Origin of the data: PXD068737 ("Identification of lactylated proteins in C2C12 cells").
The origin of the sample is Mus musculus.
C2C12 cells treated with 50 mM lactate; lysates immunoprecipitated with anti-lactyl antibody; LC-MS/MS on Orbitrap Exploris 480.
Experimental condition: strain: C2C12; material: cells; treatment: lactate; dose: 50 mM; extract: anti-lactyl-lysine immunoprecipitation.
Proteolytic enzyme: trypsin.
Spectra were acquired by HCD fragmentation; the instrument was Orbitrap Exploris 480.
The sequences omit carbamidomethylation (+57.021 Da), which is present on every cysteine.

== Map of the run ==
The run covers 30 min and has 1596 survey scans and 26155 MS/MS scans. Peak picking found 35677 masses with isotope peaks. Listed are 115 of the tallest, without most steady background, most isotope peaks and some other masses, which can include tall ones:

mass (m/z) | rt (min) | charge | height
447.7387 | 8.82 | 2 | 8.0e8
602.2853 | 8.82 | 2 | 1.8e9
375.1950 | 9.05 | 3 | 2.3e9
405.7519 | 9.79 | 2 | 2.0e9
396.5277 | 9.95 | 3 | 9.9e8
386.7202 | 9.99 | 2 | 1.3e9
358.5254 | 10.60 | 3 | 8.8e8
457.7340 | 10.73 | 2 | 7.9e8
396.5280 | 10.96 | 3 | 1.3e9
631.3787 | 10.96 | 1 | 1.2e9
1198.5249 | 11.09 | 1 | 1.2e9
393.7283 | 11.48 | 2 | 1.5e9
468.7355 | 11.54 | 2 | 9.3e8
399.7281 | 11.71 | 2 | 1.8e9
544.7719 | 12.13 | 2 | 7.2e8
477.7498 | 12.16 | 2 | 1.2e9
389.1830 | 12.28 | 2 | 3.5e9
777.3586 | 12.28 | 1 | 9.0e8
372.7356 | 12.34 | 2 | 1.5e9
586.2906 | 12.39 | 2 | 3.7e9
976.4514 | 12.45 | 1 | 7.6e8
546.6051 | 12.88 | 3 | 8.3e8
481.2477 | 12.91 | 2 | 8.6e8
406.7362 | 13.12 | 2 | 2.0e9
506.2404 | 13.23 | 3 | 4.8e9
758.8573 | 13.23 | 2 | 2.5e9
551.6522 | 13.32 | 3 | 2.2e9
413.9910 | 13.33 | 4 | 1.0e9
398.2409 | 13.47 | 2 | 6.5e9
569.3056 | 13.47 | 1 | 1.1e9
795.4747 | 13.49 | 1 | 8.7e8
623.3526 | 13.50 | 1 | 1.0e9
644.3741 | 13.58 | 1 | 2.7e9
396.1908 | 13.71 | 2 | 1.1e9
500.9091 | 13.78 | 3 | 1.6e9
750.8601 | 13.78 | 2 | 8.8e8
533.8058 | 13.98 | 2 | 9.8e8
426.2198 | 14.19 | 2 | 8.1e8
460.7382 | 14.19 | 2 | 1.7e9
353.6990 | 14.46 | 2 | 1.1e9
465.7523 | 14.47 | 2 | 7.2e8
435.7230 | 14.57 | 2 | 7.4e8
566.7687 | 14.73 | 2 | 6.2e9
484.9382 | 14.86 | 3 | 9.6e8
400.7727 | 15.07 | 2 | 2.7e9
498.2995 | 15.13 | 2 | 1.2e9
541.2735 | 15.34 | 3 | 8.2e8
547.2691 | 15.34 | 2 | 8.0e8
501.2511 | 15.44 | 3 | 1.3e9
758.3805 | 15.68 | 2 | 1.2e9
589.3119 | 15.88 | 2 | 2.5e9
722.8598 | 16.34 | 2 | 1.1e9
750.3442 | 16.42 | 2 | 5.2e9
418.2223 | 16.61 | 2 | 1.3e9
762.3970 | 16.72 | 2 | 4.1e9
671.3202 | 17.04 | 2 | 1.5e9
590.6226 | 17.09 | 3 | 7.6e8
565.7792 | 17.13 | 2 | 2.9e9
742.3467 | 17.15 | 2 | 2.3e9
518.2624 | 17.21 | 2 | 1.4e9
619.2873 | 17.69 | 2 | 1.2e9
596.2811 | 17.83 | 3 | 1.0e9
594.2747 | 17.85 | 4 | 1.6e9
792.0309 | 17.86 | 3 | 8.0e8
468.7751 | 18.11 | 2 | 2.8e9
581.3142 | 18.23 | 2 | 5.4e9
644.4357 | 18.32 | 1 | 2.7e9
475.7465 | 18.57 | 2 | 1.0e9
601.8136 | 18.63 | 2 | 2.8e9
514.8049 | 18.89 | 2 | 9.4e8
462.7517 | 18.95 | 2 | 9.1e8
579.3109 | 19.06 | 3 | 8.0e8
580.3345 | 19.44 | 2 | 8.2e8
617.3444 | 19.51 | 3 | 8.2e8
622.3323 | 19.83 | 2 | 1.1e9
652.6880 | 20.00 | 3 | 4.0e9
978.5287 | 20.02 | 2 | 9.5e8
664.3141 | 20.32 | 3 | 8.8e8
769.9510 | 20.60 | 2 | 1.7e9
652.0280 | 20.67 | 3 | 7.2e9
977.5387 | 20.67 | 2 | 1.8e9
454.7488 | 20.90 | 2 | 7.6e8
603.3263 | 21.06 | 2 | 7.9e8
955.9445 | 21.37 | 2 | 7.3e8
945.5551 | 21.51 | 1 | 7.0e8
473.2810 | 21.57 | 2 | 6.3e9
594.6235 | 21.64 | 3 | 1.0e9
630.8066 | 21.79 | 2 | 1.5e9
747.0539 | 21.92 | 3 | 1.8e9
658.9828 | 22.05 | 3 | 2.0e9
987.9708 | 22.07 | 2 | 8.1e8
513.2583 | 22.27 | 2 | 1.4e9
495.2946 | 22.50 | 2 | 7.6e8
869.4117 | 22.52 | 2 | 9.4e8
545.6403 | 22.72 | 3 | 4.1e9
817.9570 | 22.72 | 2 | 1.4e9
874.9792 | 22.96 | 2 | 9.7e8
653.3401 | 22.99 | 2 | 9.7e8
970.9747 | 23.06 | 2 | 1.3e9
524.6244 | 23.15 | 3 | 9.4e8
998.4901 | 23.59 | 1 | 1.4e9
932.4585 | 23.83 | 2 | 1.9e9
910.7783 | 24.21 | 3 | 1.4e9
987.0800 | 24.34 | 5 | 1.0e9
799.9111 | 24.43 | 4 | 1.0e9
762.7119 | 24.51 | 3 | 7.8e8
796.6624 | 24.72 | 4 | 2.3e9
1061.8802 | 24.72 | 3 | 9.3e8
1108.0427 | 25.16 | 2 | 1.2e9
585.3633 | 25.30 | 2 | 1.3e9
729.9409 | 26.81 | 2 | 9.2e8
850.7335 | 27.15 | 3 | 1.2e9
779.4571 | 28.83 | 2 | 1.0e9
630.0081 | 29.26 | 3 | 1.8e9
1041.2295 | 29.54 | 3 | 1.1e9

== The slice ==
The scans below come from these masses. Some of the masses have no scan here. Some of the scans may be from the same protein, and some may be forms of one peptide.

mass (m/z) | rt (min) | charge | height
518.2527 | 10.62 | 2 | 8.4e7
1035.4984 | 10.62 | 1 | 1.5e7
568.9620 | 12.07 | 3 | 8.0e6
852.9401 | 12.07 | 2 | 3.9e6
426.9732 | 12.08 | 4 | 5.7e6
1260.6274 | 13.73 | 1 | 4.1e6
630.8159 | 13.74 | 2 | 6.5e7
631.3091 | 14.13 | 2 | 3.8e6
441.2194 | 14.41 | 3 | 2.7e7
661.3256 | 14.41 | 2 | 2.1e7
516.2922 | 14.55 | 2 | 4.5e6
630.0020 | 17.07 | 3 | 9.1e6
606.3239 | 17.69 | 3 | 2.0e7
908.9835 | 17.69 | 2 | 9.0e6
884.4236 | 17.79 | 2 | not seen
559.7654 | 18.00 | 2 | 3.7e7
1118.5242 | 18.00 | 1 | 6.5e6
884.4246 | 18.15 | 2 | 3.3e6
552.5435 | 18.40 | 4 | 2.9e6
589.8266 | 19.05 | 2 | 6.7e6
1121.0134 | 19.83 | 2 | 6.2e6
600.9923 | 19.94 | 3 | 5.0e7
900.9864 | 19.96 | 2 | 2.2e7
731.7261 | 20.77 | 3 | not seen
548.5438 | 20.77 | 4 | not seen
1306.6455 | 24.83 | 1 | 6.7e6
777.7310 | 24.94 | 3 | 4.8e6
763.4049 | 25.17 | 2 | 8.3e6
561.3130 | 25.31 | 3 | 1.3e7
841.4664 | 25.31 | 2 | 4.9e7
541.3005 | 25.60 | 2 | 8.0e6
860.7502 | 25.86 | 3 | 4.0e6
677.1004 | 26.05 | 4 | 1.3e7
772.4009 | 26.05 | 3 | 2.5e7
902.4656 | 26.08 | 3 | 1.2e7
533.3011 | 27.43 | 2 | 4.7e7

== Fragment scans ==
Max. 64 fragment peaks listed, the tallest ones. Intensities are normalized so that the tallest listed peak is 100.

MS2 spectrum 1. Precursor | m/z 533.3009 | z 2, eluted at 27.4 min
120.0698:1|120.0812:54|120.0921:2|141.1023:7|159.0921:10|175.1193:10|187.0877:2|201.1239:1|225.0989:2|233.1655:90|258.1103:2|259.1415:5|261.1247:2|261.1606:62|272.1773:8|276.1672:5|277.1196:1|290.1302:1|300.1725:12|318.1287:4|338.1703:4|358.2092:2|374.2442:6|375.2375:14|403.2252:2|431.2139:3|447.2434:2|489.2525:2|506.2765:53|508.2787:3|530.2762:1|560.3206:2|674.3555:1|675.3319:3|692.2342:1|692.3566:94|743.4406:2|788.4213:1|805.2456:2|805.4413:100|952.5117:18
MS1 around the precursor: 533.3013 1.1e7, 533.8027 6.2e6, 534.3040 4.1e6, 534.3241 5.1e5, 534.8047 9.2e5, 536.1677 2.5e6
What each peak is: 175.1193 y_1 +R, 276.1672 y_2 +T, 375.2375 y_3 +V, 506.2765 y_4 +M, 692.3566 y_5 +W, 805.4413 y_6 +L, 403.2252 y_6++, 952.5117 y_7 +F, 261.1606 b_2 +LF, 374.2442 b_3 +L, 560.3206 b_4 +W, 259.1415 y_2-NH3, 358.2092 y_3-NH3, 489.2525 y_4-NH3, 675.3319 y_5-NH3, 338.1703 y_5-NH3++, 788.4213 y_6-NH3, 233.1655 a_2, 201.1239 internal VT, 272.1773 internal LW-CO, 290.1302 internal WM-CO, 300.1725 internal LW, 318.1287 internal WM, 431.2139 internal LWM, 447.2434 internal FLW, 120.0812 imm F, 159.0921 imm W
Possible identities:
* LFLWMVTR, probability 0.99
From: Myosin-3 (Myh3, P13541)

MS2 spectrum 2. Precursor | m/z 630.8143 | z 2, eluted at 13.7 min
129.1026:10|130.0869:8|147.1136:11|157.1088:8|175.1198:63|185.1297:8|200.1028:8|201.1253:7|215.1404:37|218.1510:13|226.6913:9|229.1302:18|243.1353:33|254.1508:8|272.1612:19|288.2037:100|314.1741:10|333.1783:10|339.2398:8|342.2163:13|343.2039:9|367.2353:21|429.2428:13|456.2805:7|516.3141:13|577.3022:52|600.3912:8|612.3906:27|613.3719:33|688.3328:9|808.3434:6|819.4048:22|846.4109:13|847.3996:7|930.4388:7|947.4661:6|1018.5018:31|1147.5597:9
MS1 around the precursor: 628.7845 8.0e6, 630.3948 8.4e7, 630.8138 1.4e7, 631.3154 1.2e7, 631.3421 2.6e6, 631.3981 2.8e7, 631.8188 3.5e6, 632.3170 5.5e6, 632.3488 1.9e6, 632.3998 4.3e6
What each peak is: 147.1136 y_1 +K, 218.1510 y_2 +A, 333.1783 y_3 +D, 577.3022 y_5 +PF, 819.4048 y_7 +NQ, 947.4661 y_8 +Q, 1018.5018 y_9 +A, 243.1353 b_2 +IE, 314.1741 b_3 +A, 129.1026 y_1-H2O, 130.0869 y_1-NH3, 201.1253 y_2-NH3, 688.3328 y_6-NH3, 930.4388 y_8-NH3, 215.1404 a_2
Possible identities:
* IEAQNQPFDAK, probability 0.99
From: Myosin-3 (Myh3, P13541)

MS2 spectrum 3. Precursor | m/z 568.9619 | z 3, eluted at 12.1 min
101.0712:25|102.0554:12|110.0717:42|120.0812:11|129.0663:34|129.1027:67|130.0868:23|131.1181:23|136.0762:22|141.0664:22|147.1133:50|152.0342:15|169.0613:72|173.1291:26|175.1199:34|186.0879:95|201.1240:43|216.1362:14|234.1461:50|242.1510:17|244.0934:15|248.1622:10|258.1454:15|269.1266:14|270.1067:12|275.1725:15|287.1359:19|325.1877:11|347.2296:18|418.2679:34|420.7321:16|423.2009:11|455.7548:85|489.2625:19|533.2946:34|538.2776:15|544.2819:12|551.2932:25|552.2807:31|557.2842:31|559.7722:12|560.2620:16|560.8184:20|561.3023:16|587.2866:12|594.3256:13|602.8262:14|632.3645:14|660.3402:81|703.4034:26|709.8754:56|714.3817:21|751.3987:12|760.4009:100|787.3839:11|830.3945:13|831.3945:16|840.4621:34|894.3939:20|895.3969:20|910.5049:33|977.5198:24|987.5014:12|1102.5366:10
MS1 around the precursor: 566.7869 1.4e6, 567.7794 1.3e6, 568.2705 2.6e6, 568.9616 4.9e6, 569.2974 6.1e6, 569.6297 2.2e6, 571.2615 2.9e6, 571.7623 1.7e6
What each peak is: 147.1133 y_1 +K, 234.1461 y_2 +S, 347.2296 y_3 +L, 418.2679 y_4 +A, 533.2946 y_5 +N[Deamidated], 632.3645 y_6 +V, 703.4034 y_7 +A, 840.4621 y_8 +H, 420.7321 y_8++, 977.5198 y_9 +H, 489.2625 y_9++, 602.8262 y_11++ +QV, 660.3402 y_12++ +D, 709.8754 y_13++ +V, 760.4009 y_14++ +T, 186.0879 b_2 +GQ, 287.1359 b_3 +T, 129.1027 y_1-H2O, 130.0868 y_1-NH3, 216.1362 y_2-H2O, 201.1240 y_4-NH3++, 258.1454 y_5-H2O++, 751.3987 y_14-H2O++, 169.0613 b_2-NH3, 269.1266 b_3-H2O, 270.1067 b_3-NH3, 244.0934 internal DQ, 423.2009 internal HAVN[Deamidated], 101.0712 imm Q, 110.0717 imm H
Possible identities:
* GQTVDQVHHAVN[Deamidated]ALSK, probability 0.99
From: Myosin-3 (Myh3, P13541)

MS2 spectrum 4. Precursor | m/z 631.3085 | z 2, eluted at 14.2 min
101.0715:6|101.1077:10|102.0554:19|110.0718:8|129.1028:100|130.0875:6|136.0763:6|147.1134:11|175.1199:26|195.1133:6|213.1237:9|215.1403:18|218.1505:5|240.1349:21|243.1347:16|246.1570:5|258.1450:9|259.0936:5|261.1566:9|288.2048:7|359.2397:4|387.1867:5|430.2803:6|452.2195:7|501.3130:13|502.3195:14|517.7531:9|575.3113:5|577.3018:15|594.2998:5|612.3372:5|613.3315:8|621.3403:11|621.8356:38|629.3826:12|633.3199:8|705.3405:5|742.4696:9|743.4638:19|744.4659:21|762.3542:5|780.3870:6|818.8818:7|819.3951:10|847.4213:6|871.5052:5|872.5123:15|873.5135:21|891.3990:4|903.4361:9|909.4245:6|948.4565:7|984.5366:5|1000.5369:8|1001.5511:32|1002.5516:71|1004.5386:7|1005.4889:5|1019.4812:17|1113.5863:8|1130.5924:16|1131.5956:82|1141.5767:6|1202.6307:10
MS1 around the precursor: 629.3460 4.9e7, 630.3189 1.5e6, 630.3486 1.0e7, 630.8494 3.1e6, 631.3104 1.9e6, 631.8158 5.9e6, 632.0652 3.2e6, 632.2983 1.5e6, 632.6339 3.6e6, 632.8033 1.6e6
Relative to scan 2, the neutral mass is about 0.99 Da heavier. The peaks in common include scan 2's b_2, y_1, y_2, y_5 and y_7. Moved by the same mass: that scan's y_9 to 1019.4812.
What each peak is: 147.1134 y_1 +K, 218.1505 y_2 +A, 577.3018 y_5 +PFD, 819.3951 y_7 +NQ, 1019.4812 y_9 +AQ[Deamidated], 243.1347 b_2 +IE, 129.1028 y_1-H2O, 130.0875 y_1-NH3, 215.1403 a_2, 101.0715 imm Q, 101.1077 imm K, 102.0554 imm E
Possible identities:
* IEAQ[Deamidated]NQPFDAK, probability 0.80
* IEAQN[Deamidated]QPFDAK, probability 0.05
* another sequence or form, probability 0.15
From: Myosin-3 (Myh3, P13541)

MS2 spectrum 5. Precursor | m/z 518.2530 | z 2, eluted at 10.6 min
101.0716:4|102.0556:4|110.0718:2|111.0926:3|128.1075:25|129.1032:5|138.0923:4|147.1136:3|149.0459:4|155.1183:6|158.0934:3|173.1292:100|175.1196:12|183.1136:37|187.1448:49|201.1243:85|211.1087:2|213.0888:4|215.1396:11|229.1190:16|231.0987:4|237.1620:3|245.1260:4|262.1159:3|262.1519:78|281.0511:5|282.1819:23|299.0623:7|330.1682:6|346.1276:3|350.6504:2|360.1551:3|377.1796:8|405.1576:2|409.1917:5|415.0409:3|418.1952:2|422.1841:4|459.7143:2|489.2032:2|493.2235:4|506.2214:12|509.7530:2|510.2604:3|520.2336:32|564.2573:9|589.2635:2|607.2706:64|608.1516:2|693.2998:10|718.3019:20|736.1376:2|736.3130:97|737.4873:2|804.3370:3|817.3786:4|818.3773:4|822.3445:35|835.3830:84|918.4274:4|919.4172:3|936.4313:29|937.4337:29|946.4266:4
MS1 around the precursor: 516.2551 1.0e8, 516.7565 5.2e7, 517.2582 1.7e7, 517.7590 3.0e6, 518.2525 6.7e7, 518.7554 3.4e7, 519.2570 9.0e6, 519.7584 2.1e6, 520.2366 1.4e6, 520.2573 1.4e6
What each peak is: 175.1196 y_1 +R, 262.1519 y_2 +S, 377.1796 y_3 +D, 506.2214 y_4 +E, 607.2706 y_5 +T, 736.3130 y_6 +E, 835.3830 y_7 +V, 418.1952 y_7++, 936.4313 y_8 +T, 201.1243 b_2 +VT, 158.0934 y_1-NH3, 245.1260 y_2-NH3, 360.1551 y_3-NH3, 589.2635 y_5-H2O, 718.3019 y_6-H2O, 817.3786 y_7-H2O, 409.1917 y_7-H2O++, 918.4274 y_8-H2O, 459.7143 y_8-H2O++, 183.1136 b_2-H2O, 282.1819 b_3-H2O, 173.1292 a_2, 211.1087 internal VE-H2O, 213.0888 internal ET-H2O, 229.1190 internal VE, 231.0987 internal ET, 330.1682 internal TVE, 346.1276 internal TED, 102.0556 imm E, 818.3773 y_7-H2O M+1, 937.4337 y_8 M+1
Possible identities:
* VTVETEDSR, probability 0.99
From: Myosin-3 (Myh3, P13541)
Likely co-fragmented peptide: TIEEAACSR (2+, m/z 518.74): 215.1396 b_2, 422.1841 y_3, 493.2235 y_4, 564.2573 y_5, 693.2998 y_6, 822.3445 y_7

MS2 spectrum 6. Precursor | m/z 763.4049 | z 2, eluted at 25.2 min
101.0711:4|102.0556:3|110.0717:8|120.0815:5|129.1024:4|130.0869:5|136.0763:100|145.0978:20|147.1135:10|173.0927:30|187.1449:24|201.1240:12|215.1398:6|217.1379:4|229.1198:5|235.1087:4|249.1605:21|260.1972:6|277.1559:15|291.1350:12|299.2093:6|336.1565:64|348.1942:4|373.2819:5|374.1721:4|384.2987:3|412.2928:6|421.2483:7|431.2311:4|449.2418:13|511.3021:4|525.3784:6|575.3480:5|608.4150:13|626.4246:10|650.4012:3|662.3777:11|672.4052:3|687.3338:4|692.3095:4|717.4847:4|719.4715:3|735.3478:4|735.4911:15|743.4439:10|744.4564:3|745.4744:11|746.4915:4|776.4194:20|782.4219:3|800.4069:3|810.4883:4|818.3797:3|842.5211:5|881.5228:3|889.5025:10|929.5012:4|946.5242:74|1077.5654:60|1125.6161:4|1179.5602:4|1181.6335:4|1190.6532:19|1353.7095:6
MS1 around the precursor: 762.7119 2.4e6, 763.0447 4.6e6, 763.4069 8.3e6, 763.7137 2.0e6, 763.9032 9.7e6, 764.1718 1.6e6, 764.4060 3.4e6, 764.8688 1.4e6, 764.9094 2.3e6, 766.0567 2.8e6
What each peak is: 147.1135 y_1 +K, 260.1972 y_2 +L, 373.2819 y_3 +L, 575.3480 y_5 +SD, 662.3777 y_6 +S, 776.4194 y_7 +N, 889.5025 y_8 +L, 946.5242 y_9 +G, 1077.5654 y_10 +M, 1190.6532 y_11 +L, 1353.7095 y_12 +Y, 173.0927 b_2 +TA, 336.1565 b_3 +Y, 449.2418 b_4 +L, 129.1024 y_1-H2O, 130.0869 y_1-NH3, 929.5012 y_9-NH3, 431.2311 b_4-H2O, 145.0978 a_2, 421.2483 a_4, 201.1240 internal DL-CO, 229.1198 internal DL, 235.1087 internal AY, 249.1605 internal YL-CO, 277.1559 internal YL, 348.1942 internal AYL, 136.0763 imm Y
Possible identities:
* TAYLMGLNSSDLLK, probability 0.99
From: Myosin-3 (Myh3, P13541)

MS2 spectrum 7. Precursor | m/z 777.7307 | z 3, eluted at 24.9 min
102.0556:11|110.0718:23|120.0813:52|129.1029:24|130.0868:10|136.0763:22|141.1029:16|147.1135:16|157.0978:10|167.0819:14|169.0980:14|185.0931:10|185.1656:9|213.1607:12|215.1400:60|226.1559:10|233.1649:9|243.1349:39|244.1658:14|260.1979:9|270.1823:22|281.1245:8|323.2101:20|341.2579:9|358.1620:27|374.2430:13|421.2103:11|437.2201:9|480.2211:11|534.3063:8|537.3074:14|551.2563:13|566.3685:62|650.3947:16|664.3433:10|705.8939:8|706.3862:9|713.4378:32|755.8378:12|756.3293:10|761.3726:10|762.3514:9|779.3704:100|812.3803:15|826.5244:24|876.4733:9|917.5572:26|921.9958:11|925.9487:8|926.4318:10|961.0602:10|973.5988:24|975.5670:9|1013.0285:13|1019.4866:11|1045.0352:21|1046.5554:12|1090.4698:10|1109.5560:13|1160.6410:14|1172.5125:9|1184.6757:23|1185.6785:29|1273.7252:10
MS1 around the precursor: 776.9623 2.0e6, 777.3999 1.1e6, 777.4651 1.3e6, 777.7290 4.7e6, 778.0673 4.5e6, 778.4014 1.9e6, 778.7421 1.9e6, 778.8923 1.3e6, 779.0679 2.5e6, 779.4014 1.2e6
What each peak is: 147.1135 y_1 +K, 260.1979 y_2 +L, 374.2430 y_3 +N, 537.3074 y_4 +Y, 650.3947 y_5 +L, 917.5572 y_8 +PAV, 1160.6410 y_10 +NE, 1273.7252 y_11 +L, 705.8939 y_12++ +H, 921.9958 y_16++, 1045.0352 y_18++ +DM, 1109.5560 y_19++ +E, 243.1349 b_2 +IE, 358.1620 b_3 +D, 129.1029 y_1-H2O, 130.0868 y_1-NH3, 1013.0285 y_18-CH4SO++, 215.1400 a_2, 102.0556 imm E, 110.0718 imm H, 136.0763 imm Y
Possible identities:
* IEDMAM[Oxidation]LTHLNEPAVLYNLK, probability 0.95
* IEDM[Oxidation]AMLTHLNEPAVLYNLK, probability 0.05
From: Myosin-3 (Myh3, P13541)

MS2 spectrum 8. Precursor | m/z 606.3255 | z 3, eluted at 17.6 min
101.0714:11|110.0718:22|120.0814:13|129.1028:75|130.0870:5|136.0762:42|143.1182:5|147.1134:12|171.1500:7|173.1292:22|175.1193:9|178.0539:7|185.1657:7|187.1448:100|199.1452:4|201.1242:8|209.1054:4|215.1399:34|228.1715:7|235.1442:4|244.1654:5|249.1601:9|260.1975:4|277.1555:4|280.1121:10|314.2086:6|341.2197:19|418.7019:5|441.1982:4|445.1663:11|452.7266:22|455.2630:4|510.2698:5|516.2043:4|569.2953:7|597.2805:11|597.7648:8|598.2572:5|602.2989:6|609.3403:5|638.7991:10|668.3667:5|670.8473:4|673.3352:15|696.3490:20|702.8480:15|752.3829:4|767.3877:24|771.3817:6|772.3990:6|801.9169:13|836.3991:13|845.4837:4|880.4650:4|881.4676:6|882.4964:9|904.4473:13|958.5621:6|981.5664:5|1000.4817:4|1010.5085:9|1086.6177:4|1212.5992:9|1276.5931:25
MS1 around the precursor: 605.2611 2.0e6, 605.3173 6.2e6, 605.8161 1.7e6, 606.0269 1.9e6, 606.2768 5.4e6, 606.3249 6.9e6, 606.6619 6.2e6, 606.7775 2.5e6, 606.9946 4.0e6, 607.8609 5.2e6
What each peak is: 147.1134 y_1 +K, 244.1654 y_2 +P, 341.2197 y_3 +P, 455.2630 y_4 +N, 602.2989 y_5 +M[Oxidation], 673.3352 y_6 +A, 836.3991 y_7 +Y, 418.7019 y_7++, 1276.5931 y_11, 638.7991 y_11++, 702.8480 y_12++ +K, 752.3829 y_13++ +V, 801.9169 y_14++ +V, 215.1399 b_2 +TL, 314.2086 b_3 +V, 882.4964 b_8, 981.5664 b_9 +V, 129.1028 y_1-H2O, 130.0870 y_1-NH3, 609.3403 y_6-CH4SO, 772.3990 y_7-CH4SO, 1212.5992 y_11-CH4SO, 670.8473 y_12-CH4SO++, 187.1448 a_2, 171.1500 internal VV-CO, 199.1452 internal VV, 228.1715 internal VK, 441.1982 internal PEDV, 136.0762 imm Y
Possible identities:
* TLVVKPEDVYAM[Oxidation]NPPK, probability 0.99
From: Myosin-3 (Myh3, P13541)

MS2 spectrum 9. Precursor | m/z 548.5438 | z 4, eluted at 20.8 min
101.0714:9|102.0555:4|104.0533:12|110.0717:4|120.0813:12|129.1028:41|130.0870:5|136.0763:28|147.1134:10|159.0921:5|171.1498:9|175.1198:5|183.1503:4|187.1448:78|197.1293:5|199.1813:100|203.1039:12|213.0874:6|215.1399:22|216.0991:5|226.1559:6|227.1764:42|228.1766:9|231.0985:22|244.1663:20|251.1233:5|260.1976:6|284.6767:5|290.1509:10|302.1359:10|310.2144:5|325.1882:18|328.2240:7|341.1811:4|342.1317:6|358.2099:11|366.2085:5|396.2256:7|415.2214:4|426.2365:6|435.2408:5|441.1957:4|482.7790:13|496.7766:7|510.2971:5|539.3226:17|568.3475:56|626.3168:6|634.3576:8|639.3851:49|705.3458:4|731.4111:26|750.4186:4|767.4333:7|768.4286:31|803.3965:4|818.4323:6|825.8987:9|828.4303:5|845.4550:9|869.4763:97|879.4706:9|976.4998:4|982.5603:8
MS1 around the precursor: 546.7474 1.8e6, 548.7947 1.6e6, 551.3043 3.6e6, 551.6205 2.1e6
Against scan 8, this peptide measures about 374.19 Da heavier. The peaks in common include scan 8's b_2 and y_1. Shifted by that mass, divided by the ion's charge: scan 8's y_5 to 976.4998 (y_8 here), y_11++ to 825.8987 (y_14++ here).
What each peak is: 147.1134 y_1 +K, 634.3576 y_5, 731.4111 y_6 +P, 366.2085 y_6++, 845.4550 y_7 +N, 976.4998 y_8 +M, 825.8987 y_14++, 215.1399 b_2 +TL, 129.1028 y_1-H2O, 130.0870 y_1-NH3, 828.4303 y_7-NH3, 197.1293 b_2-H2O, 187.1448 a_2, 342.1317 internal PED, 102.0555 imm E, 104.0533 imm M, 120.0813 imm F, 136.0763 imm Y
Possible identities:
* TLVVKPEDVYAMNPPKFDK, probability 0.90
From: Myosin-3 (Myh3, P13541)

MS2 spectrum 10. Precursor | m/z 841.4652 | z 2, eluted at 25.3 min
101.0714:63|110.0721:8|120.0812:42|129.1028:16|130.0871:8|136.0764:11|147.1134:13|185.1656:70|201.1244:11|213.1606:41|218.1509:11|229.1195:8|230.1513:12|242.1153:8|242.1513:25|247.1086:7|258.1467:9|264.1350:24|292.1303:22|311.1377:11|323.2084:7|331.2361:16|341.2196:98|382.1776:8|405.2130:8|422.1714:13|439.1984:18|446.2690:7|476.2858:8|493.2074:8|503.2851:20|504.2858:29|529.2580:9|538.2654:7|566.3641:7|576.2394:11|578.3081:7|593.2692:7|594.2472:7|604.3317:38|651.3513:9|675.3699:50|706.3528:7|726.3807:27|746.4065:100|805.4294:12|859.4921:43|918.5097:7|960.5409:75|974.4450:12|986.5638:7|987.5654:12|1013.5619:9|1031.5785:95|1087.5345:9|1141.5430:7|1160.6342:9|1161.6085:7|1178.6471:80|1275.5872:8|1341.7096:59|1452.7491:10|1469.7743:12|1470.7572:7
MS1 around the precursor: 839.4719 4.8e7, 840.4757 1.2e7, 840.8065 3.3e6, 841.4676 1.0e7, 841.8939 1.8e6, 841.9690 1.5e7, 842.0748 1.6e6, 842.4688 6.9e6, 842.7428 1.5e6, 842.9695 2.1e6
What each peak is: 147.1134 y_1 +K, 218.1509 y_2 +A, 331.2361 y_3 +L, 503.2851 y_5 +GD, 604.3317 y_6 +T, 675.3699 y_7 +A, 746.4065 y_8 +A, 859.4921 y_9 +I, 960.5409 y_10 +T, 1031.5785 y_11 +A, 1178.6471 y_12 +F, 1341.7096 y_13 +Y, 1469.7743 y_14 +Q, 213.1606 b_2 +VI, 341.2196 b_3 +Q, 504.2858 b_4 +Y, 651.3513 b_5 +F, 129.1028 y_1-H2O, 130.0871 y_1-NH3, 201.1244 y_2-NH3, 1013.5619 y_11-H2O, 1160.6342 y_12-H2O, 1452.7491 y_14-NH3, 726.3807 y_14-H2O++, 323.2084 b_3-H2O, 805.4294 b_7-H2O, 918.5097 b_8-H2O, 185.1656 a_2, 476.2858 a_4, 229.1195 internal DL, 242.1513 internal IQ, 264.1350 internal QY-CO, 292.1303 internal QY, 311.1377 internal YF, 382.1776 internal YFA, 405.2130 internal IQY, 439.1984 internal QYF, 101.0714 imm Q, 120.0812 imm F, 136.0764 imm Y
Possible identities:
* VIQYFATIAATGDLAK, probability 0.99
From: Myosin-3 (Myh3, P13541)

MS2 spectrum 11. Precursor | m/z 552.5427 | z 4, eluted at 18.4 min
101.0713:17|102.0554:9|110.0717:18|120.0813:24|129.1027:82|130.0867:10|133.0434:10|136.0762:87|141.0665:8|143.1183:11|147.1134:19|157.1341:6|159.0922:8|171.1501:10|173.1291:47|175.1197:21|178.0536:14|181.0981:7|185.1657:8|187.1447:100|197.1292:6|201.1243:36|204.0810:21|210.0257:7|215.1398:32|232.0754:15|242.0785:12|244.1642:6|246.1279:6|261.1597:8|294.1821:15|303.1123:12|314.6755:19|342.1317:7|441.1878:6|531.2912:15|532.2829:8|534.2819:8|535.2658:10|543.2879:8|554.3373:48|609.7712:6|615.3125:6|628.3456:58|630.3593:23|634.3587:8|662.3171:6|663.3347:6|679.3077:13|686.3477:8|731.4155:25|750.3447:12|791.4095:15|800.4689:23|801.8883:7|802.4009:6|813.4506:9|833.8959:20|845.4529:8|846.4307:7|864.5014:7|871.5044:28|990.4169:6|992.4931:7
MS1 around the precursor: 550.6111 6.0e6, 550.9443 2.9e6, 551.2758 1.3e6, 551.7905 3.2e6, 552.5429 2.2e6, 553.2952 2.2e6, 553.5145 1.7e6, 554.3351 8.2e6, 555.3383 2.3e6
Compared with scan 9, the neutral mass is about 16.00 Da heavier. Shared peaks include scan 9's b_2, y_1, y_5, y_6 and y_7. Shifted by that mass, divided by the ion's charge: scan 9's y_8 to 992.4931, y_14++ to 833.8959.
What each peak is: 147.1134 y_1 +K, 634.3587 y_5, 731.4155 y_6 +P, 845.4529 y_7 +N, 992.4931 y_8 +M[Oxidation], 663.3347 y_11++ +VYA, 833.8959 y_14++ +PED, 215.1398 b_2 +TL, 129.1027 y_1-H2O, 130.0867 y_1-NH3, 197.1292 b_2-H2O, 187.1447 a_2, 342.1317 internal PED, 102.0554 imm E, 120.0813 imm F, 136.0762 imm Y
Possible identities:
* TLVVKPEDVYAM[Oxidation]NPPKFDK, probability 0.90
From: Myosin-3 (Myh3, P13541)

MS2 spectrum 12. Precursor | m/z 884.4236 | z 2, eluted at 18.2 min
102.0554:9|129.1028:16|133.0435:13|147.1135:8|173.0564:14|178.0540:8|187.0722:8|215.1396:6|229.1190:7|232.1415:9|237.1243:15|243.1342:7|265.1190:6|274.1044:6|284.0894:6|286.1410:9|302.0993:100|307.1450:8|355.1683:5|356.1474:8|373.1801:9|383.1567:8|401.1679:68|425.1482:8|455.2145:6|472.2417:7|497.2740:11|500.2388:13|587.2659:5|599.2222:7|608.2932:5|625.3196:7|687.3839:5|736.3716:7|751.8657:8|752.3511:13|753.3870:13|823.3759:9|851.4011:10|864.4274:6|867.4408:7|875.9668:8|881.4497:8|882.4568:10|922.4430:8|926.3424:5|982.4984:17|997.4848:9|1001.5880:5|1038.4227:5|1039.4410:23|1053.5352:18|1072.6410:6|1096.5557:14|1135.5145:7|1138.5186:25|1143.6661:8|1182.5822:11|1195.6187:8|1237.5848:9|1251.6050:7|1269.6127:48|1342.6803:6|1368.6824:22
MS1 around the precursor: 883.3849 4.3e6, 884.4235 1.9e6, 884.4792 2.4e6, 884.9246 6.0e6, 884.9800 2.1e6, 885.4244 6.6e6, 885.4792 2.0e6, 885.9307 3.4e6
What each peak is: 147.1135 y_1 +K, 882.4568 y_7, 997.4848 y_8 +D, 1096.5557 y_9 +V, 1195.6187 y_10 +V, 1342.6803 y_11 +F, 751.8657 y_12++ +C, 265.1190 b_2 +TY, 425.1482 b_3 +C, 129.1028 y_1-H2O, 752.3511 b_6-H2O, 237.1243 a_2, 102.0554 imm E, 133.0435 imm C(cam)
Possible identities:
* TYCFVVDSKEEYVK via the M+1 peak, probability 0.90
From: Myosin-3 (Myh3, P13541)

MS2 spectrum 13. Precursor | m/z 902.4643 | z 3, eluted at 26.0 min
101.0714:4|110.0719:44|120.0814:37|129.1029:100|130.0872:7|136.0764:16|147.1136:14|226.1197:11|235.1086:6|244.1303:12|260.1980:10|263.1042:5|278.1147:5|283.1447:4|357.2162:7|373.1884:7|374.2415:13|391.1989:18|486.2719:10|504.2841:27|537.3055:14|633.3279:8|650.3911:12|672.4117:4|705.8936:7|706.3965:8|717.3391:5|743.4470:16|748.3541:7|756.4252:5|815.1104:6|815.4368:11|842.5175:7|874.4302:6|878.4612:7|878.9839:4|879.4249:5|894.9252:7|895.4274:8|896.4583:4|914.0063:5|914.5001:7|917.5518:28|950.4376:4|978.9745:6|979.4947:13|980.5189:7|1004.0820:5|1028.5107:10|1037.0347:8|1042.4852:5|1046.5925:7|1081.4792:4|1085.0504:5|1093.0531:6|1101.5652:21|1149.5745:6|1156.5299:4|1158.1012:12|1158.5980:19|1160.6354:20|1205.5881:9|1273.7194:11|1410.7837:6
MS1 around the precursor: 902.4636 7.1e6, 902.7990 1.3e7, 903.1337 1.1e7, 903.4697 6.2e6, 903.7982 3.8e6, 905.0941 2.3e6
Compared with scan 7, this peptide measures about 374.20 Da heavier. Shared peaks include scan 7's y_2, y_3, y_4, y_5, y_8, y_10, y_11 and y_12++.
What each peak is: 147.1136 y_1 +K, 260.1980 y_2 +L, 374.2415 y_3 +N, 537.3055 y_4 +Y, 650.3911 y_5 +L, 917.5518 y_8 +PAV, 1046.5925 y_9 +E, 1160.6354 y_10 +N, 1273.7194 y_11 +L, 1410.7837 y_12 +H, 705.8936 y_12++, 756.4252 y_13++ +T, 914.0063 y_16++ +AML, 1037.0347 y_18++ +DM, 1101.5652 y_19++ +E, 1158.1012 y_20++ +I, 263.1042 b_2 +FD, 391.1989 b_3 +K, 504.2841 b_4 +I, 633.3279 b_5 +E, 748.3541 b_6 +D, 950.4376 b_8 +MA, 1081.4792 b_9 +M, 894.9252 b_15++, 978.9745 b_17++ +PA, 1028.5107 b_18++ +V, 1085.0504 b_19++ +L, 129.1029 y_1-H2O, 130.0872 y_1-NH3, 357.2162 y_3-NH3, 1093.0531 y_19-NH3++, 1149.5745 y_20-NH3++, 373.1884 b_3-H2O, 486.2719 b_4-H2O, 244.1303 b_4-NH3++, 235.1086 a_2, 896.4583 parent-H2O+++, 278.1147 internal YN, 110.0719 imm H, 120.0814 imm F, 136.0764 imm Y, 706.3965 y_12++ M+1, 895.4274 b_15++ M+1, 914.5001 y_16++ M+1, 1158.5980 y_20++ M+1
Possible identities:
* FDKIEDMAMLTHLNEPAVLYNLK, probability 0.99
From: Myosin-3 (Myh3, P13541)

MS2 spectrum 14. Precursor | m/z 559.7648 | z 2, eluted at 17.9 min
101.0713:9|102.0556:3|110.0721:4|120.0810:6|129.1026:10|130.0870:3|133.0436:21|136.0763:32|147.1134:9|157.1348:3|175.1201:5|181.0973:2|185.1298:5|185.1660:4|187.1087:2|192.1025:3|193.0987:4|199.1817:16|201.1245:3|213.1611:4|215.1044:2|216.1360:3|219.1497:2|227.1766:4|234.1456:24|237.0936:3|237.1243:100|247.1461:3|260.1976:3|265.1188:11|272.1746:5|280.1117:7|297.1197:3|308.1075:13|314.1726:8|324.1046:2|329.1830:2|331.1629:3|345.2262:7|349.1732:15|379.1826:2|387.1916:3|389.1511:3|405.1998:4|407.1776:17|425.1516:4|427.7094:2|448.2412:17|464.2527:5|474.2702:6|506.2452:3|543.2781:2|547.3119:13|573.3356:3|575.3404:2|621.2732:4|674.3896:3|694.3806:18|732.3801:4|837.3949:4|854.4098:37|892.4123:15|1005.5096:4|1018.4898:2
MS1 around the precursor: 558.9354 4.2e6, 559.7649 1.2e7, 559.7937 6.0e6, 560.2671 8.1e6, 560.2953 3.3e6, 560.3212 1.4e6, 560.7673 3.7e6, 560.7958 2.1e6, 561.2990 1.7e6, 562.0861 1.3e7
What each peak is: 147.1134 y_1 +K, 234.1456 y_2 +S, 349.1732 y_3 +D, 448.2412 y_4 +V, 547.3119 y_5 +V, 694.3806 y_6 +F, 854.4098 y_7 +C, 427.7094 y_7++, 265.1188 b_2 +TY, 425.1516 b_3 +C, 129.1026 y_1-H2O, 130.0870 y_1-NH3, 216.1360 y_2-H2O, 331.1629 y_3-H2O, 237.1243 a_2, 187.1087 internal VD-CO, 215.1044 internal VD, 219.1497 internal FV-CO, 247.1461 internal FV, 280.1117 internal CF-CO, 308.1075 internal CF, 314.1726 internal VVD, 324.1046 internal YC, 407.1776 internal CFV, 506.2452 internal CFVV, 120.0810 imm F, 133.0436 imm C(cam), 136.0763 imm Y
Possible identities:
* TYCFVVDSK, probability 0.99
From: Myosin-3 (Myh3, P13541)

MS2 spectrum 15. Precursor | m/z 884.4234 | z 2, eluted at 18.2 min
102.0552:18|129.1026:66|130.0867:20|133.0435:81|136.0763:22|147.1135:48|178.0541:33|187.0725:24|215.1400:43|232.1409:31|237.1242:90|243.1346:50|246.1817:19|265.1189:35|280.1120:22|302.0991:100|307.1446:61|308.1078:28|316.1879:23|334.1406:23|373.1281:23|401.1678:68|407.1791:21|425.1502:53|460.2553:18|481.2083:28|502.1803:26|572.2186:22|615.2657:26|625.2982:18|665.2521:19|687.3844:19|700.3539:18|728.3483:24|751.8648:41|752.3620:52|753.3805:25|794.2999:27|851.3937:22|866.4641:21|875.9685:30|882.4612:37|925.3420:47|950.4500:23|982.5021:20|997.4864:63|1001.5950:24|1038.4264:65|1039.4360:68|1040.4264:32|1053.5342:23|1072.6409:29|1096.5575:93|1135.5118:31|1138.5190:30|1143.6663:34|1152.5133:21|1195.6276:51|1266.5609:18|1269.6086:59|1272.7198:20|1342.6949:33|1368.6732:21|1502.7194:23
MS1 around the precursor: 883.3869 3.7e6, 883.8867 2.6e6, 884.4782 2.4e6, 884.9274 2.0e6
What each peak is: 147.1135 y_1 +K, 246.1817 y_2 +V, 882.4612 y_7, 997.4864 y_8 +D, 1096.5575 y_9 +V, 1195.6276 y_10 +V, 1342.6949 y_11 +F, 1502.7194 y_12 +C, 751.8648 y_12++, 265.1189 b_2 +TY, 425.1502 b_3 +C, 572.2186 b_4 +F, 129.1026 y_1-H2O, 130.0867 y_1-NH3, 237.1242 a_2, 407.1791 internal CFV, 102.0552 imm E, 133.0435 imm C(cam), 136.0763 imm Y, 752.3620 y_12++ M+1
Possible identities:
* TYCFVVDSKEEYVK via the M+1 peak, probability 0.99
From: Myosin-3 (Myh3, P13541)

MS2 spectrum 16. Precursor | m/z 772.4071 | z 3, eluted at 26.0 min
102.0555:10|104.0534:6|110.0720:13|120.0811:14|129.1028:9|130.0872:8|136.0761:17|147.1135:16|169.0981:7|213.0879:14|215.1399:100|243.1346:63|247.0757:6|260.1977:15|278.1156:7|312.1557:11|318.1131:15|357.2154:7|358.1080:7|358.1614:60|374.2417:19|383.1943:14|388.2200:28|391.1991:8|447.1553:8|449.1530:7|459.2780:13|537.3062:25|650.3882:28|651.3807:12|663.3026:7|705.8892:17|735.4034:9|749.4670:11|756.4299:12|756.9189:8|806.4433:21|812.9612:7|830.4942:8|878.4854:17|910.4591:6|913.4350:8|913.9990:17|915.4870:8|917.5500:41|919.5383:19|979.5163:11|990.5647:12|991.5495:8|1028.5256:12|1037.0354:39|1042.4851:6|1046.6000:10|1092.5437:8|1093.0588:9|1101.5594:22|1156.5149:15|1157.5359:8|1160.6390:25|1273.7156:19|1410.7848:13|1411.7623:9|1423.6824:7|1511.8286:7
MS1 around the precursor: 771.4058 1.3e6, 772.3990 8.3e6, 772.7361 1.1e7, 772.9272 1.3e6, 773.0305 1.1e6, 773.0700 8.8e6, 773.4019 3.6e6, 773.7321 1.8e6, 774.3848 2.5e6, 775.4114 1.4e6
Compared with scan 7, this peptide measures about 15.97 Da lighter. Recurring here: scan 7's y_2, y_3, y_4, y_5, y_8, y_10, y_11 and y_12++. Moved by the same mass, divided by the ion's charge: that scan's y_16++ to 913.9990, y_18++ to 1037.0354, y_19++ to 1101.5594.
What each peak is: 147.1135 y_1 +K, 260.1977 y_2 +L, 374.2417 y_3 +N, 537.3062 y_4 +Y, 650.3882 y_5 +L, 749.4670 y_6 +V, 917.5500 y_8 +PA, 459.2780 y_8++, 1046.6000 y_9 +E, 1160.6390 y_10 +N, 1273.7156 y_11 +L, 1410.7848 y_12 +H, 705.8892 y_12++, 1511.8286 y_13 +T, 812.9612 y_14++ +L, 878.4854 y_15++ +M, 913.9990 y_16++ +A, 979.5163 y_17++ +M, 1037.0354 y_18++ +D, 1101.5594 y_19++ +E, 243.1346 b_2 +IE, 358.1614 b_3 +D, 1042.4851 b_9, 129.1028 y_1-H2O, 130.0872 y_1-NH3, 357.2154 y_3-NH3, 1028.5256 y_18-NH3++, 1092.5437 y_19-H2O++, 215.1399 a_2, 169.0981 internal PA, 247.0757 internal DM, 278.1156 internal YN, 318.1131 internal DMA, 391.1991 internal LYN, 447.1553 internal EDMA, 449.1530 internal DMAM, 102.0555 imm E, 104.0534 imm M, 110.0720 imm H, 136.0761 imm Y
Possible identities:
* IEDMAMLTHLNEPAVLYNLK, probability 0.90
From: Myosin-3 (Myh3, P13541)

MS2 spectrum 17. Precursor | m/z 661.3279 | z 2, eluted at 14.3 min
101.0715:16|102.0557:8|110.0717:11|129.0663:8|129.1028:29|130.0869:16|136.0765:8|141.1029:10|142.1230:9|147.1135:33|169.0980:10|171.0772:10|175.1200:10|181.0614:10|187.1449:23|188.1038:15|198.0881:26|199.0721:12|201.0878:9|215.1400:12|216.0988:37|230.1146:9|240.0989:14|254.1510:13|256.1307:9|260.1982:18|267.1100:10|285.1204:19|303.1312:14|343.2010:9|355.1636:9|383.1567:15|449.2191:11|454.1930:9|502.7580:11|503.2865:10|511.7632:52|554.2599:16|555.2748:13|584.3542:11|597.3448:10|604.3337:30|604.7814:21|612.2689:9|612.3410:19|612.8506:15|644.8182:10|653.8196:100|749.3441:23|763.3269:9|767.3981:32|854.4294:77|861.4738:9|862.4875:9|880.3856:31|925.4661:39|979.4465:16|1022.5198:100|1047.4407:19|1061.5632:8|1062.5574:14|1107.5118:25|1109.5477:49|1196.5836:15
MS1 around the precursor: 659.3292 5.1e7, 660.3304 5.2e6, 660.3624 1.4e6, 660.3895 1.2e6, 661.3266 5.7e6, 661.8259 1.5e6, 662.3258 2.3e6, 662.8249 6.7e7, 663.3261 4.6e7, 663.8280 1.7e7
What each peak is: 147.1135 y_1 +K, 449.2191 y_4 +GNM, 749.3441 y_6 +HY, 880.3856 y_7 +M, 979.4465 y_8 +V, 1107.5118 y_10 +GA, 554.2599 y_10++, 604.7814 y_11++ +T, 215.1400 b_2 +LT, 343.2010 b_4 +GA, 129.1028 y_1-H2O, 130.0869 y_1-NH3, 254.1510 b_3-H2O, 187.1449 a_2, 230.1146 internal TGA, 110.0717 imm H, 136.0765 imm Y
Possible identities:
* LTGAVMHYGNMK, probability 0.99
From: Myosin-3 (Myh3, P13541) (or a close relative)

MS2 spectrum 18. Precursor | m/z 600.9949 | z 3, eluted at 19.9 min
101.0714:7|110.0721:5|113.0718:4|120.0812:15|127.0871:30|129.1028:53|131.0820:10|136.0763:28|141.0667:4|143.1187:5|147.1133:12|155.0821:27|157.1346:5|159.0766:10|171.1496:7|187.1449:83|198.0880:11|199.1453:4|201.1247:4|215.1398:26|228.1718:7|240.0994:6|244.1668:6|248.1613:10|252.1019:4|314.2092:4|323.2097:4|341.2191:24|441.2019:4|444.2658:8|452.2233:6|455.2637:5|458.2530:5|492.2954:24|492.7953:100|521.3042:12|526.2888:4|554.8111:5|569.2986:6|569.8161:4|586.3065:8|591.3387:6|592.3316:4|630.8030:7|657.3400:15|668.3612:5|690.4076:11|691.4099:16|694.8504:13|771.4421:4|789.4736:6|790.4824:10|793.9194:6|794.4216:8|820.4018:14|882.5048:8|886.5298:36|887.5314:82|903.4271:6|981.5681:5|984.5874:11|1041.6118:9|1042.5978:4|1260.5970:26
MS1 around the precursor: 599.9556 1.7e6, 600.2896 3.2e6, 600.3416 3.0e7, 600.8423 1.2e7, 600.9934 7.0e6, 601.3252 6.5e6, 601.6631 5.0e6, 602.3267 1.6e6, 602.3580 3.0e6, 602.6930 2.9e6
Against scan 8, this peptide measures about 15.99 Da lighter. Shared peaks include scan 8's b_2, b_3, b_8, b_9, y_1, y_2, y_3 and y_4. Shifted by that mass, divided by the ion's charge: scan 8's y_5 to 586.3065, y_6 to 657.3400, y_7 to 820.4018, y_11 to 1260.5970, y_11++ to 630.8030.
What each peak is: 147.1133 y_1 +K, 244.1668 y_2 +P, 341.2191 y_3 +P, 455.2637 y_4 +N, 586.3065 y_5 +M, 657.3400 y_6 +A, 820.4018 y_7 +Y, 1260.5970 y_11, 630.8030 y_11++, 694.8504 y_12++ +K, 793.9194 y_14++ +VV, 215.1398 b_2 +TL, 314.2092 b_3 +V, 882.5048 b_8, 981.5681 b_9 +V, 129.1028 y_1-H2O, 323.2097 y_3-H2O, 187.1449 a_2, 441.2019 internal PEDV, 136.0763 imm Y, 794.4216 y_14++ M+1
Possible identities:
* TLVVKPEDVYAMNPPK, probability 0.99
From: Myosin-3 (Myh3, P13541)

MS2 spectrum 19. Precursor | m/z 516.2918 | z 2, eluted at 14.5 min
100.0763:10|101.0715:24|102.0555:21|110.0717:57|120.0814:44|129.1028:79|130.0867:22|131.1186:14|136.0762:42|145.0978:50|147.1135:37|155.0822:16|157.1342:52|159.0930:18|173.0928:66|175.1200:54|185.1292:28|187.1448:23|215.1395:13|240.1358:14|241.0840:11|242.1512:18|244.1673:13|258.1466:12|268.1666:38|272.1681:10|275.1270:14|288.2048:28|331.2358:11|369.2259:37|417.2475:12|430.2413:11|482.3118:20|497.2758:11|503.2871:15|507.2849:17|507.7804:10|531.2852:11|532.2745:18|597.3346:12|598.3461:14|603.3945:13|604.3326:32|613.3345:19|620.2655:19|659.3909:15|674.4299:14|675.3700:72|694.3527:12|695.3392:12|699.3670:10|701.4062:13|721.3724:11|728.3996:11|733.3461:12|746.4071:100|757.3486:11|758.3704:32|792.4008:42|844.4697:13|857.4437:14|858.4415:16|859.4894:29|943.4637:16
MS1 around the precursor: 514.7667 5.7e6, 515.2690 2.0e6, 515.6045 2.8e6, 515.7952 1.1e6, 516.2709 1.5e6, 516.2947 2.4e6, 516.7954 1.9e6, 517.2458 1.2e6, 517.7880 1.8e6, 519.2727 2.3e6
Relative to scan 10, this peptide measures about 650.35 Da lighter. The peaks in common include that scan's y_1, y_3, y_5, y_6, y_7, y_8 and y_9.
What each peak is: 147.1135 y_1 +K, 331.2358 y_3 +LA, 503.2871 y_5 +GD, 604.3326 y_6 +T, 675.3700 y_7 +A, 746.4071 y_8 +A, 859.4894 y_9 +I, 173.0928 b_2 +AT, 129.1028 y_1-H2O, 130.0867 y_1-NH3, 728.3996 y_8-H2O, 155.0822 b_2-H2O, 268.1666 b_3-H2O, 145.0978 a_2, 507.2849 parent-H2O++, 507.7804 parent-NH3++
Possible identities:
* ATIAATGDLAK, probability 0.99
From: Myosin-3 (Myh3, P13541)

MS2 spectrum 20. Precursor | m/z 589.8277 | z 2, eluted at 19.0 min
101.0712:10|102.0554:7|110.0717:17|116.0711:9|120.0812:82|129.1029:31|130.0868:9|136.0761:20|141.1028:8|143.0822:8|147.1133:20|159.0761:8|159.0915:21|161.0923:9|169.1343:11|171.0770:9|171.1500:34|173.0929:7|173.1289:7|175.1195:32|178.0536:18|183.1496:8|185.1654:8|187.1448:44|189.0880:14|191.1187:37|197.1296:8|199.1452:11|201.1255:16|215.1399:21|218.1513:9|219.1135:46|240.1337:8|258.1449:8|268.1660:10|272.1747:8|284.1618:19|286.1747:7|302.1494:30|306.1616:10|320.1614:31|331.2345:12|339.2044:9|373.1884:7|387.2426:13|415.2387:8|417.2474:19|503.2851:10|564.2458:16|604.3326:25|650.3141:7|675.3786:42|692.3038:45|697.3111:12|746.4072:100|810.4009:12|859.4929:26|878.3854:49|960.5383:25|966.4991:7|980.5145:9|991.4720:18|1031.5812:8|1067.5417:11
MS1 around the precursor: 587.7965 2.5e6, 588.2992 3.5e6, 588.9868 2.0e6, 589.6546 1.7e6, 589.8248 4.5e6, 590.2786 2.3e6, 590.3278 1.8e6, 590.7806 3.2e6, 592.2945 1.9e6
Relative to scan 19, the neutral mass is about 147.07 Da heavier. Shared peaks include scan 19's y_1, y_3, y_5, y_6, y_8 and y_9. Shifted by that mass: scan 19's b_2 to 320.1614 (b_3 here).
What each peak is: 147.1133 y_1 +K, 218.1513 y_2 +A, 331.2345 y_3 +L, 503.2851 y_5 +GD, 604.3326 y_6 +T, 746.4072 y_8 +AA, 859.4929 y_9 +I, 960.5383 y_10 +T, 1031.5812 y_11 +A, 219.1135 b_2 +FA, 320.1614 b_3 +T, 129.1029 y_1-H2O, 130.0868 y_1-NH3, 201.1255 y_2-NH3, 302.1494 b_3-H2O, 415.2387 b_4-H2O, 191.1187 a_2, 143.0822 internal AA, 159.0761 internal TG, 173.0929 internal AT, 187.1448 internal TI-CO, 197.1296 internal TI-H2O, 215.1399 internal TI, 268.1660 internal ATI-H2O, 286.1747 internal ATI, 120.0812 imm F
Possible identities:
* FATIAATGDLAK, probability 0.99
From: Myosin-3 (Myh3, P13541)

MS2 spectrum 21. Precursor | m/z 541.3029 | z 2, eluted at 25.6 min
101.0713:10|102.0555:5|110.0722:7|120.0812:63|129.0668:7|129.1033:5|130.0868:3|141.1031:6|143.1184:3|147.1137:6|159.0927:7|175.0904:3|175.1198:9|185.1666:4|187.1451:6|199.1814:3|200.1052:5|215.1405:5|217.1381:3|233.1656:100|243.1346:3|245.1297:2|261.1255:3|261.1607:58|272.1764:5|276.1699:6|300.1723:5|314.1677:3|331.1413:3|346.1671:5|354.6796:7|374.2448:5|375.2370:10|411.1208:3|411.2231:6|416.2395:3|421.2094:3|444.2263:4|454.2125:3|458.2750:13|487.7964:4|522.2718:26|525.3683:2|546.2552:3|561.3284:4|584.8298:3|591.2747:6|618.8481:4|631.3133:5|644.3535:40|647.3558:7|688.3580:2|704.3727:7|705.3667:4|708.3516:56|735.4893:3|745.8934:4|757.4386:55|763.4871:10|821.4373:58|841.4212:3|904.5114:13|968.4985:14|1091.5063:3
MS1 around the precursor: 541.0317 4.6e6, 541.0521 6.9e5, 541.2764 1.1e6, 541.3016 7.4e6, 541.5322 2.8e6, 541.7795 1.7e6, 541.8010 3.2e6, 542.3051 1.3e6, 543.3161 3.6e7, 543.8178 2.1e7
Against scan 1, the neutral mass is about 16.00 Da heavier. The peaks in common include scan 1's b_2, b_3, y_1, y_2 and y_3. Moved by the same mass, divided by the ion's charge: that scan's y_4 to 522.2718, y_5 to 708.3516, y_6 to 821.4373, y_6++ to 411.2231, y_7 to 968.4985.
What each peak is: 175.1198 y_1 +R, 276.1699 y_2 +T, 375.2370 y_3 +V, 522.2718 y_4 +M[Oxidation], 708.3516 y_5 +W, 354.6796 y_5++, 821.4373 y_6 +L, 411.2231 y_6++, 968.4985 y_7 +F, 261.1607 b_2 +LF, 374.2448 b_3 +L, 458.2750 y_4-CH4SO, 644.3535 y_5-CH4SO, 346.1671 y_5-NH3++, 757.4386 y_6-CH4SO, 904.5114 y_7-CH4SO, 233.1656 a_2, 272.1764 internal LW-CO, 300.1723 internal LW, 120.0812 imm F, 159.0927 imm W
Possible identities:
* LFLWM[Oxidation]VTR, probability 0.90
From: Myosin-3 (Myh3, P13541)
Likely co-fragmented peptide: GAAMIIETLGLSYHLHCFK (4+, m/z 541.03): 129.0668 b_2, 147.1137 y_1, 200.1052 b_3, 444.2263 b_5, 454.2125 y_3, 591.2747 y_4, 841.4212 y_6, 1091.5063 y_8

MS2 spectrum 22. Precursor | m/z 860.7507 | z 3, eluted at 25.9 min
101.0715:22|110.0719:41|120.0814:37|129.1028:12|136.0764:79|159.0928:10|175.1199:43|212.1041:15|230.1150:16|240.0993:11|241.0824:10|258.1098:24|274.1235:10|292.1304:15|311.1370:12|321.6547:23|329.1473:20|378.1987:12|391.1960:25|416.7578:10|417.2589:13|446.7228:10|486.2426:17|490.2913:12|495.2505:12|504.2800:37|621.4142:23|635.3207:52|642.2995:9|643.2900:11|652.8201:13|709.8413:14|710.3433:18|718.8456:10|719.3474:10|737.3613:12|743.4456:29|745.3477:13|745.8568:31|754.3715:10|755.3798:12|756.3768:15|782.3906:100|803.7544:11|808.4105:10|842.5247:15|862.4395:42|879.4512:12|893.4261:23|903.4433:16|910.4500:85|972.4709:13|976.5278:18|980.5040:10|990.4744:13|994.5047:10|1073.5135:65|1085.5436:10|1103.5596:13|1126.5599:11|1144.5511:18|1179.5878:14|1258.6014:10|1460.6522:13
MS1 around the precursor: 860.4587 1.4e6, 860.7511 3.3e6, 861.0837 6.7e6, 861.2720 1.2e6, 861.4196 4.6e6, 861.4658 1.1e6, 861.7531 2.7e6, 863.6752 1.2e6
What each peak is: 175.1199 y_1 +R, 391.1960 y_3 +TD, 504.2800 y_4 +L, 635.3207 y_5 +M, 782.3906 y_6 +F, 910.4500 y_7 +Q, 1073.5135 y_8 +Y, 1144.5511 y_9 +A, 1258.6014 y_10 +N, 1460.6522 y_12 +SD, 1126.5599 y_19++, 258.1098 b_2 +QE, 329.1473 b_3 +A, 718.8456 b_13++, 754.3715 b_14++ +A, 893.4261 y_7-NH3, 446.7228 y_7-H2O++, 240.0993 b_2-H2O, 241.0824 b_2-NH3, 311.1370 b_3-H2O, 642.2995 b_6-H2O, 643.2900 b_6-NH3, 321.6547 b_6-H2O++, 756.3768 b_7-NH3, 378.1987 b_7-H2O++, 903.4433 b_8-NH3, 990.4744 b_9-NH3, 495.2505 b_9-H2O++, 1103.5596 b_10-NH3, 652.8201 b_12-H2O++, 709.8413 b_13-H2O++, 745.8568 b_14-NH3++, 101.0715 a_1, 230.1150 a_2, 292.1304 internal YQ, 110.0719 imm H, 120.0814 imm F, 136.0764 imm Y, 710.3433 b_13-H2O++ M+1, 719.3474 b_13++ M+1
Possible identities:
* QEAPPHIFSISDNAYQFMLTDR, probability 0.99
From: Myosin-3 (Myh3, P13541) (or a close relative)

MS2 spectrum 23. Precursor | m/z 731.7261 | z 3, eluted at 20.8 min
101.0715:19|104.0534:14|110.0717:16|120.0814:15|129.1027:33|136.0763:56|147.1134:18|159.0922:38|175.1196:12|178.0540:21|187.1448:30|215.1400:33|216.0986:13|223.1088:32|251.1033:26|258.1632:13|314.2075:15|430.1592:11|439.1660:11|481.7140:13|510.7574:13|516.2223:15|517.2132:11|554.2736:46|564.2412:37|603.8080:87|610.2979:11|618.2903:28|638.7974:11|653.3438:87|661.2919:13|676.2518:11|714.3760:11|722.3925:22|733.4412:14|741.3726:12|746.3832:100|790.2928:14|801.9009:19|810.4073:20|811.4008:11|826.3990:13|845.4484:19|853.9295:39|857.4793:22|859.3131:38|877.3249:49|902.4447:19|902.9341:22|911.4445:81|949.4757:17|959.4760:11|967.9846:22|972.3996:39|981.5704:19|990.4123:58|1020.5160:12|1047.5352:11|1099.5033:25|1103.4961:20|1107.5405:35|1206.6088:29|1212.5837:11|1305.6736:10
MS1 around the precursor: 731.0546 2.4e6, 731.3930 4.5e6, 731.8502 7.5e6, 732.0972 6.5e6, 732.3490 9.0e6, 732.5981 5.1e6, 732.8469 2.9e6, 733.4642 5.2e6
What each peak is: 147.1134 y_1 +K, 845.4484 y_7, 1047.5352 y_9 +AM, 215.1400 b_2 +TL, 314.2075 b_3 +V, 981.5704 b_9, 129.1027 y_1-H2O, 714.3760 y_6-NH3, 959.4760 y_8-NH3, 187.1448 a_2, 104.0534 imm M, 120.0814 imm F, 136.0763 imm Y
Possible identities:
* TLVVKPEDVYAMNPPKFDK via the M+2 peak, probability 0.60
* another sequence or form, probability 0.40
From: Myosin-3 (Myh3, P13541), if the peptide is right

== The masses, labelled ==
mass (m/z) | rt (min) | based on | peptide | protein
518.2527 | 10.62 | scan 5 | VTVETEDSR | Myh3
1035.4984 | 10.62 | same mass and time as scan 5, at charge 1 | VTVETEDSR | Myh3
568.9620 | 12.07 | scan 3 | GQTVDQVHHAVN[Deamidated]ALSK | Myh3
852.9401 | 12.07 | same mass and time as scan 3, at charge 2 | GQTVDQVHHAVN[Deamidated]ALSK | Myh3
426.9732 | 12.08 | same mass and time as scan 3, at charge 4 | GQTVDQVHHAVN[Deamidated]ALSK | Myh3
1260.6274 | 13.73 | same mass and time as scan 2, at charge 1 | IEAQNQPFDAK | Myh3
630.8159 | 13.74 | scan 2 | IEAQNQPFDAK | Myh3
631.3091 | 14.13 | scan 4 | IEAQ[Deamidated]NQPFDAK (site uncertain) | Myh3
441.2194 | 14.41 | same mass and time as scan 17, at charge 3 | LTGAVMHYGNMK | Myh3 (or a close relative)
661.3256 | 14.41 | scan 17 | LTGAVMHYGNMK | Myh3 (or a close relative)
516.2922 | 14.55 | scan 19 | ATIAATGDLAK | Myh3
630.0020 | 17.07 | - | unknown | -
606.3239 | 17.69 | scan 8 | TLVVKPEDVYAM[Oxidation]NPPK | Myh3
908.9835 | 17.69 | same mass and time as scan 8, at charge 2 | TLVVKPEDVYAM[Oxidation]NPPK | Myh3
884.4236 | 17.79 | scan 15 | TYCFVVDSKEEYVK via the M+1 peak | Myh3
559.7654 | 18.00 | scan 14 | TYCFVVDSK | Myh3
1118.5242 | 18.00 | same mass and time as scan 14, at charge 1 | TYCFVVDSK | Myh3
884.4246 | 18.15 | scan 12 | TYCFVVDSKEEYVK via the M+1 peak | Myh3
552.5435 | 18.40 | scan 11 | TLVVKPEDVYAM[Oxidation]NPPKFDK | Myh3
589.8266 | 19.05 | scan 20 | FATIAATGDLAK | Myh3
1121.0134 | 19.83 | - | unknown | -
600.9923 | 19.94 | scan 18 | TLVVKPEDVYAMNPPK | Myh3
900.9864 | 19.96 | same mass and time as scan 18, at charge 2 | TLVVKPEDVYAMNPPK | Myh3
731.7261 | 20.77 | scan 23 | TLVVKPEDVYAMNPPKFDK via the M+2 peak (uncertain) | Myh3, if the peptide is right
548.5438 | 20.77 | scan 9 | TLVVKPEDVYAMNPPKFDK | Myh3
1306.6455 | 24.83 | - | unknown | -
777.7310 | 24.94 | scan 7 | IEDMAM[Oxidation]LTHLNEPAVLYNLK (site uncertain) | Myh3
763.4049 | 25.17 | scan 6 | TAYLMGLNSSDLLK | Myh3
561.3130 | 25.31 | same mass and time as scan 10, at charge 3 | VIQYFATIAATGDLAK | Myh3
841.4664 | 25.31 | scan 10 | VIQYFATIAATGDLAK | Myh3
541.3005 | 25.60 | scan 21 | LFLWM[Oxidation]VTR | Myh3
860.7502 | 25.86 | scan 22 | QEAPPHIFSISDNAYQFMLTDR | Myh3 (or a close relative)
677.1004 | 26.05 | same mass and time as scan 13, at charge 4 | FDKIEDMAMLTHLNEPAVLYNLK | Myh3
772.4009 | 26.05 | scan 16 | IEDMAMLTHLNEPAVLYNLK | Myh3
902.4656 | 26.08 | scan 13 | FDKIEDMAMLTHLNEPAVLYNLK | Myh3
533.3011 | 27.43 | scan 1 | LFLWMVTR | Myh3

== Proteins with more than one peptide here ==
- Scans 1, 2, 3, 4, 5, 6, 7, 8, 9, 10, 11, 12, 13, 14, 15, 16, 17, 18, 19, 20, 21 and 22: 16 peptides of Myosin-3 (Myh3, P13541). These scans cover residues 25-49, 60-107, 149-170, 192-207, 353-364, 385-398, 415-430 and 436-443 of its 1940 residues. 2 of the peptides could also come from a close relative. Scan 23 may belong here too.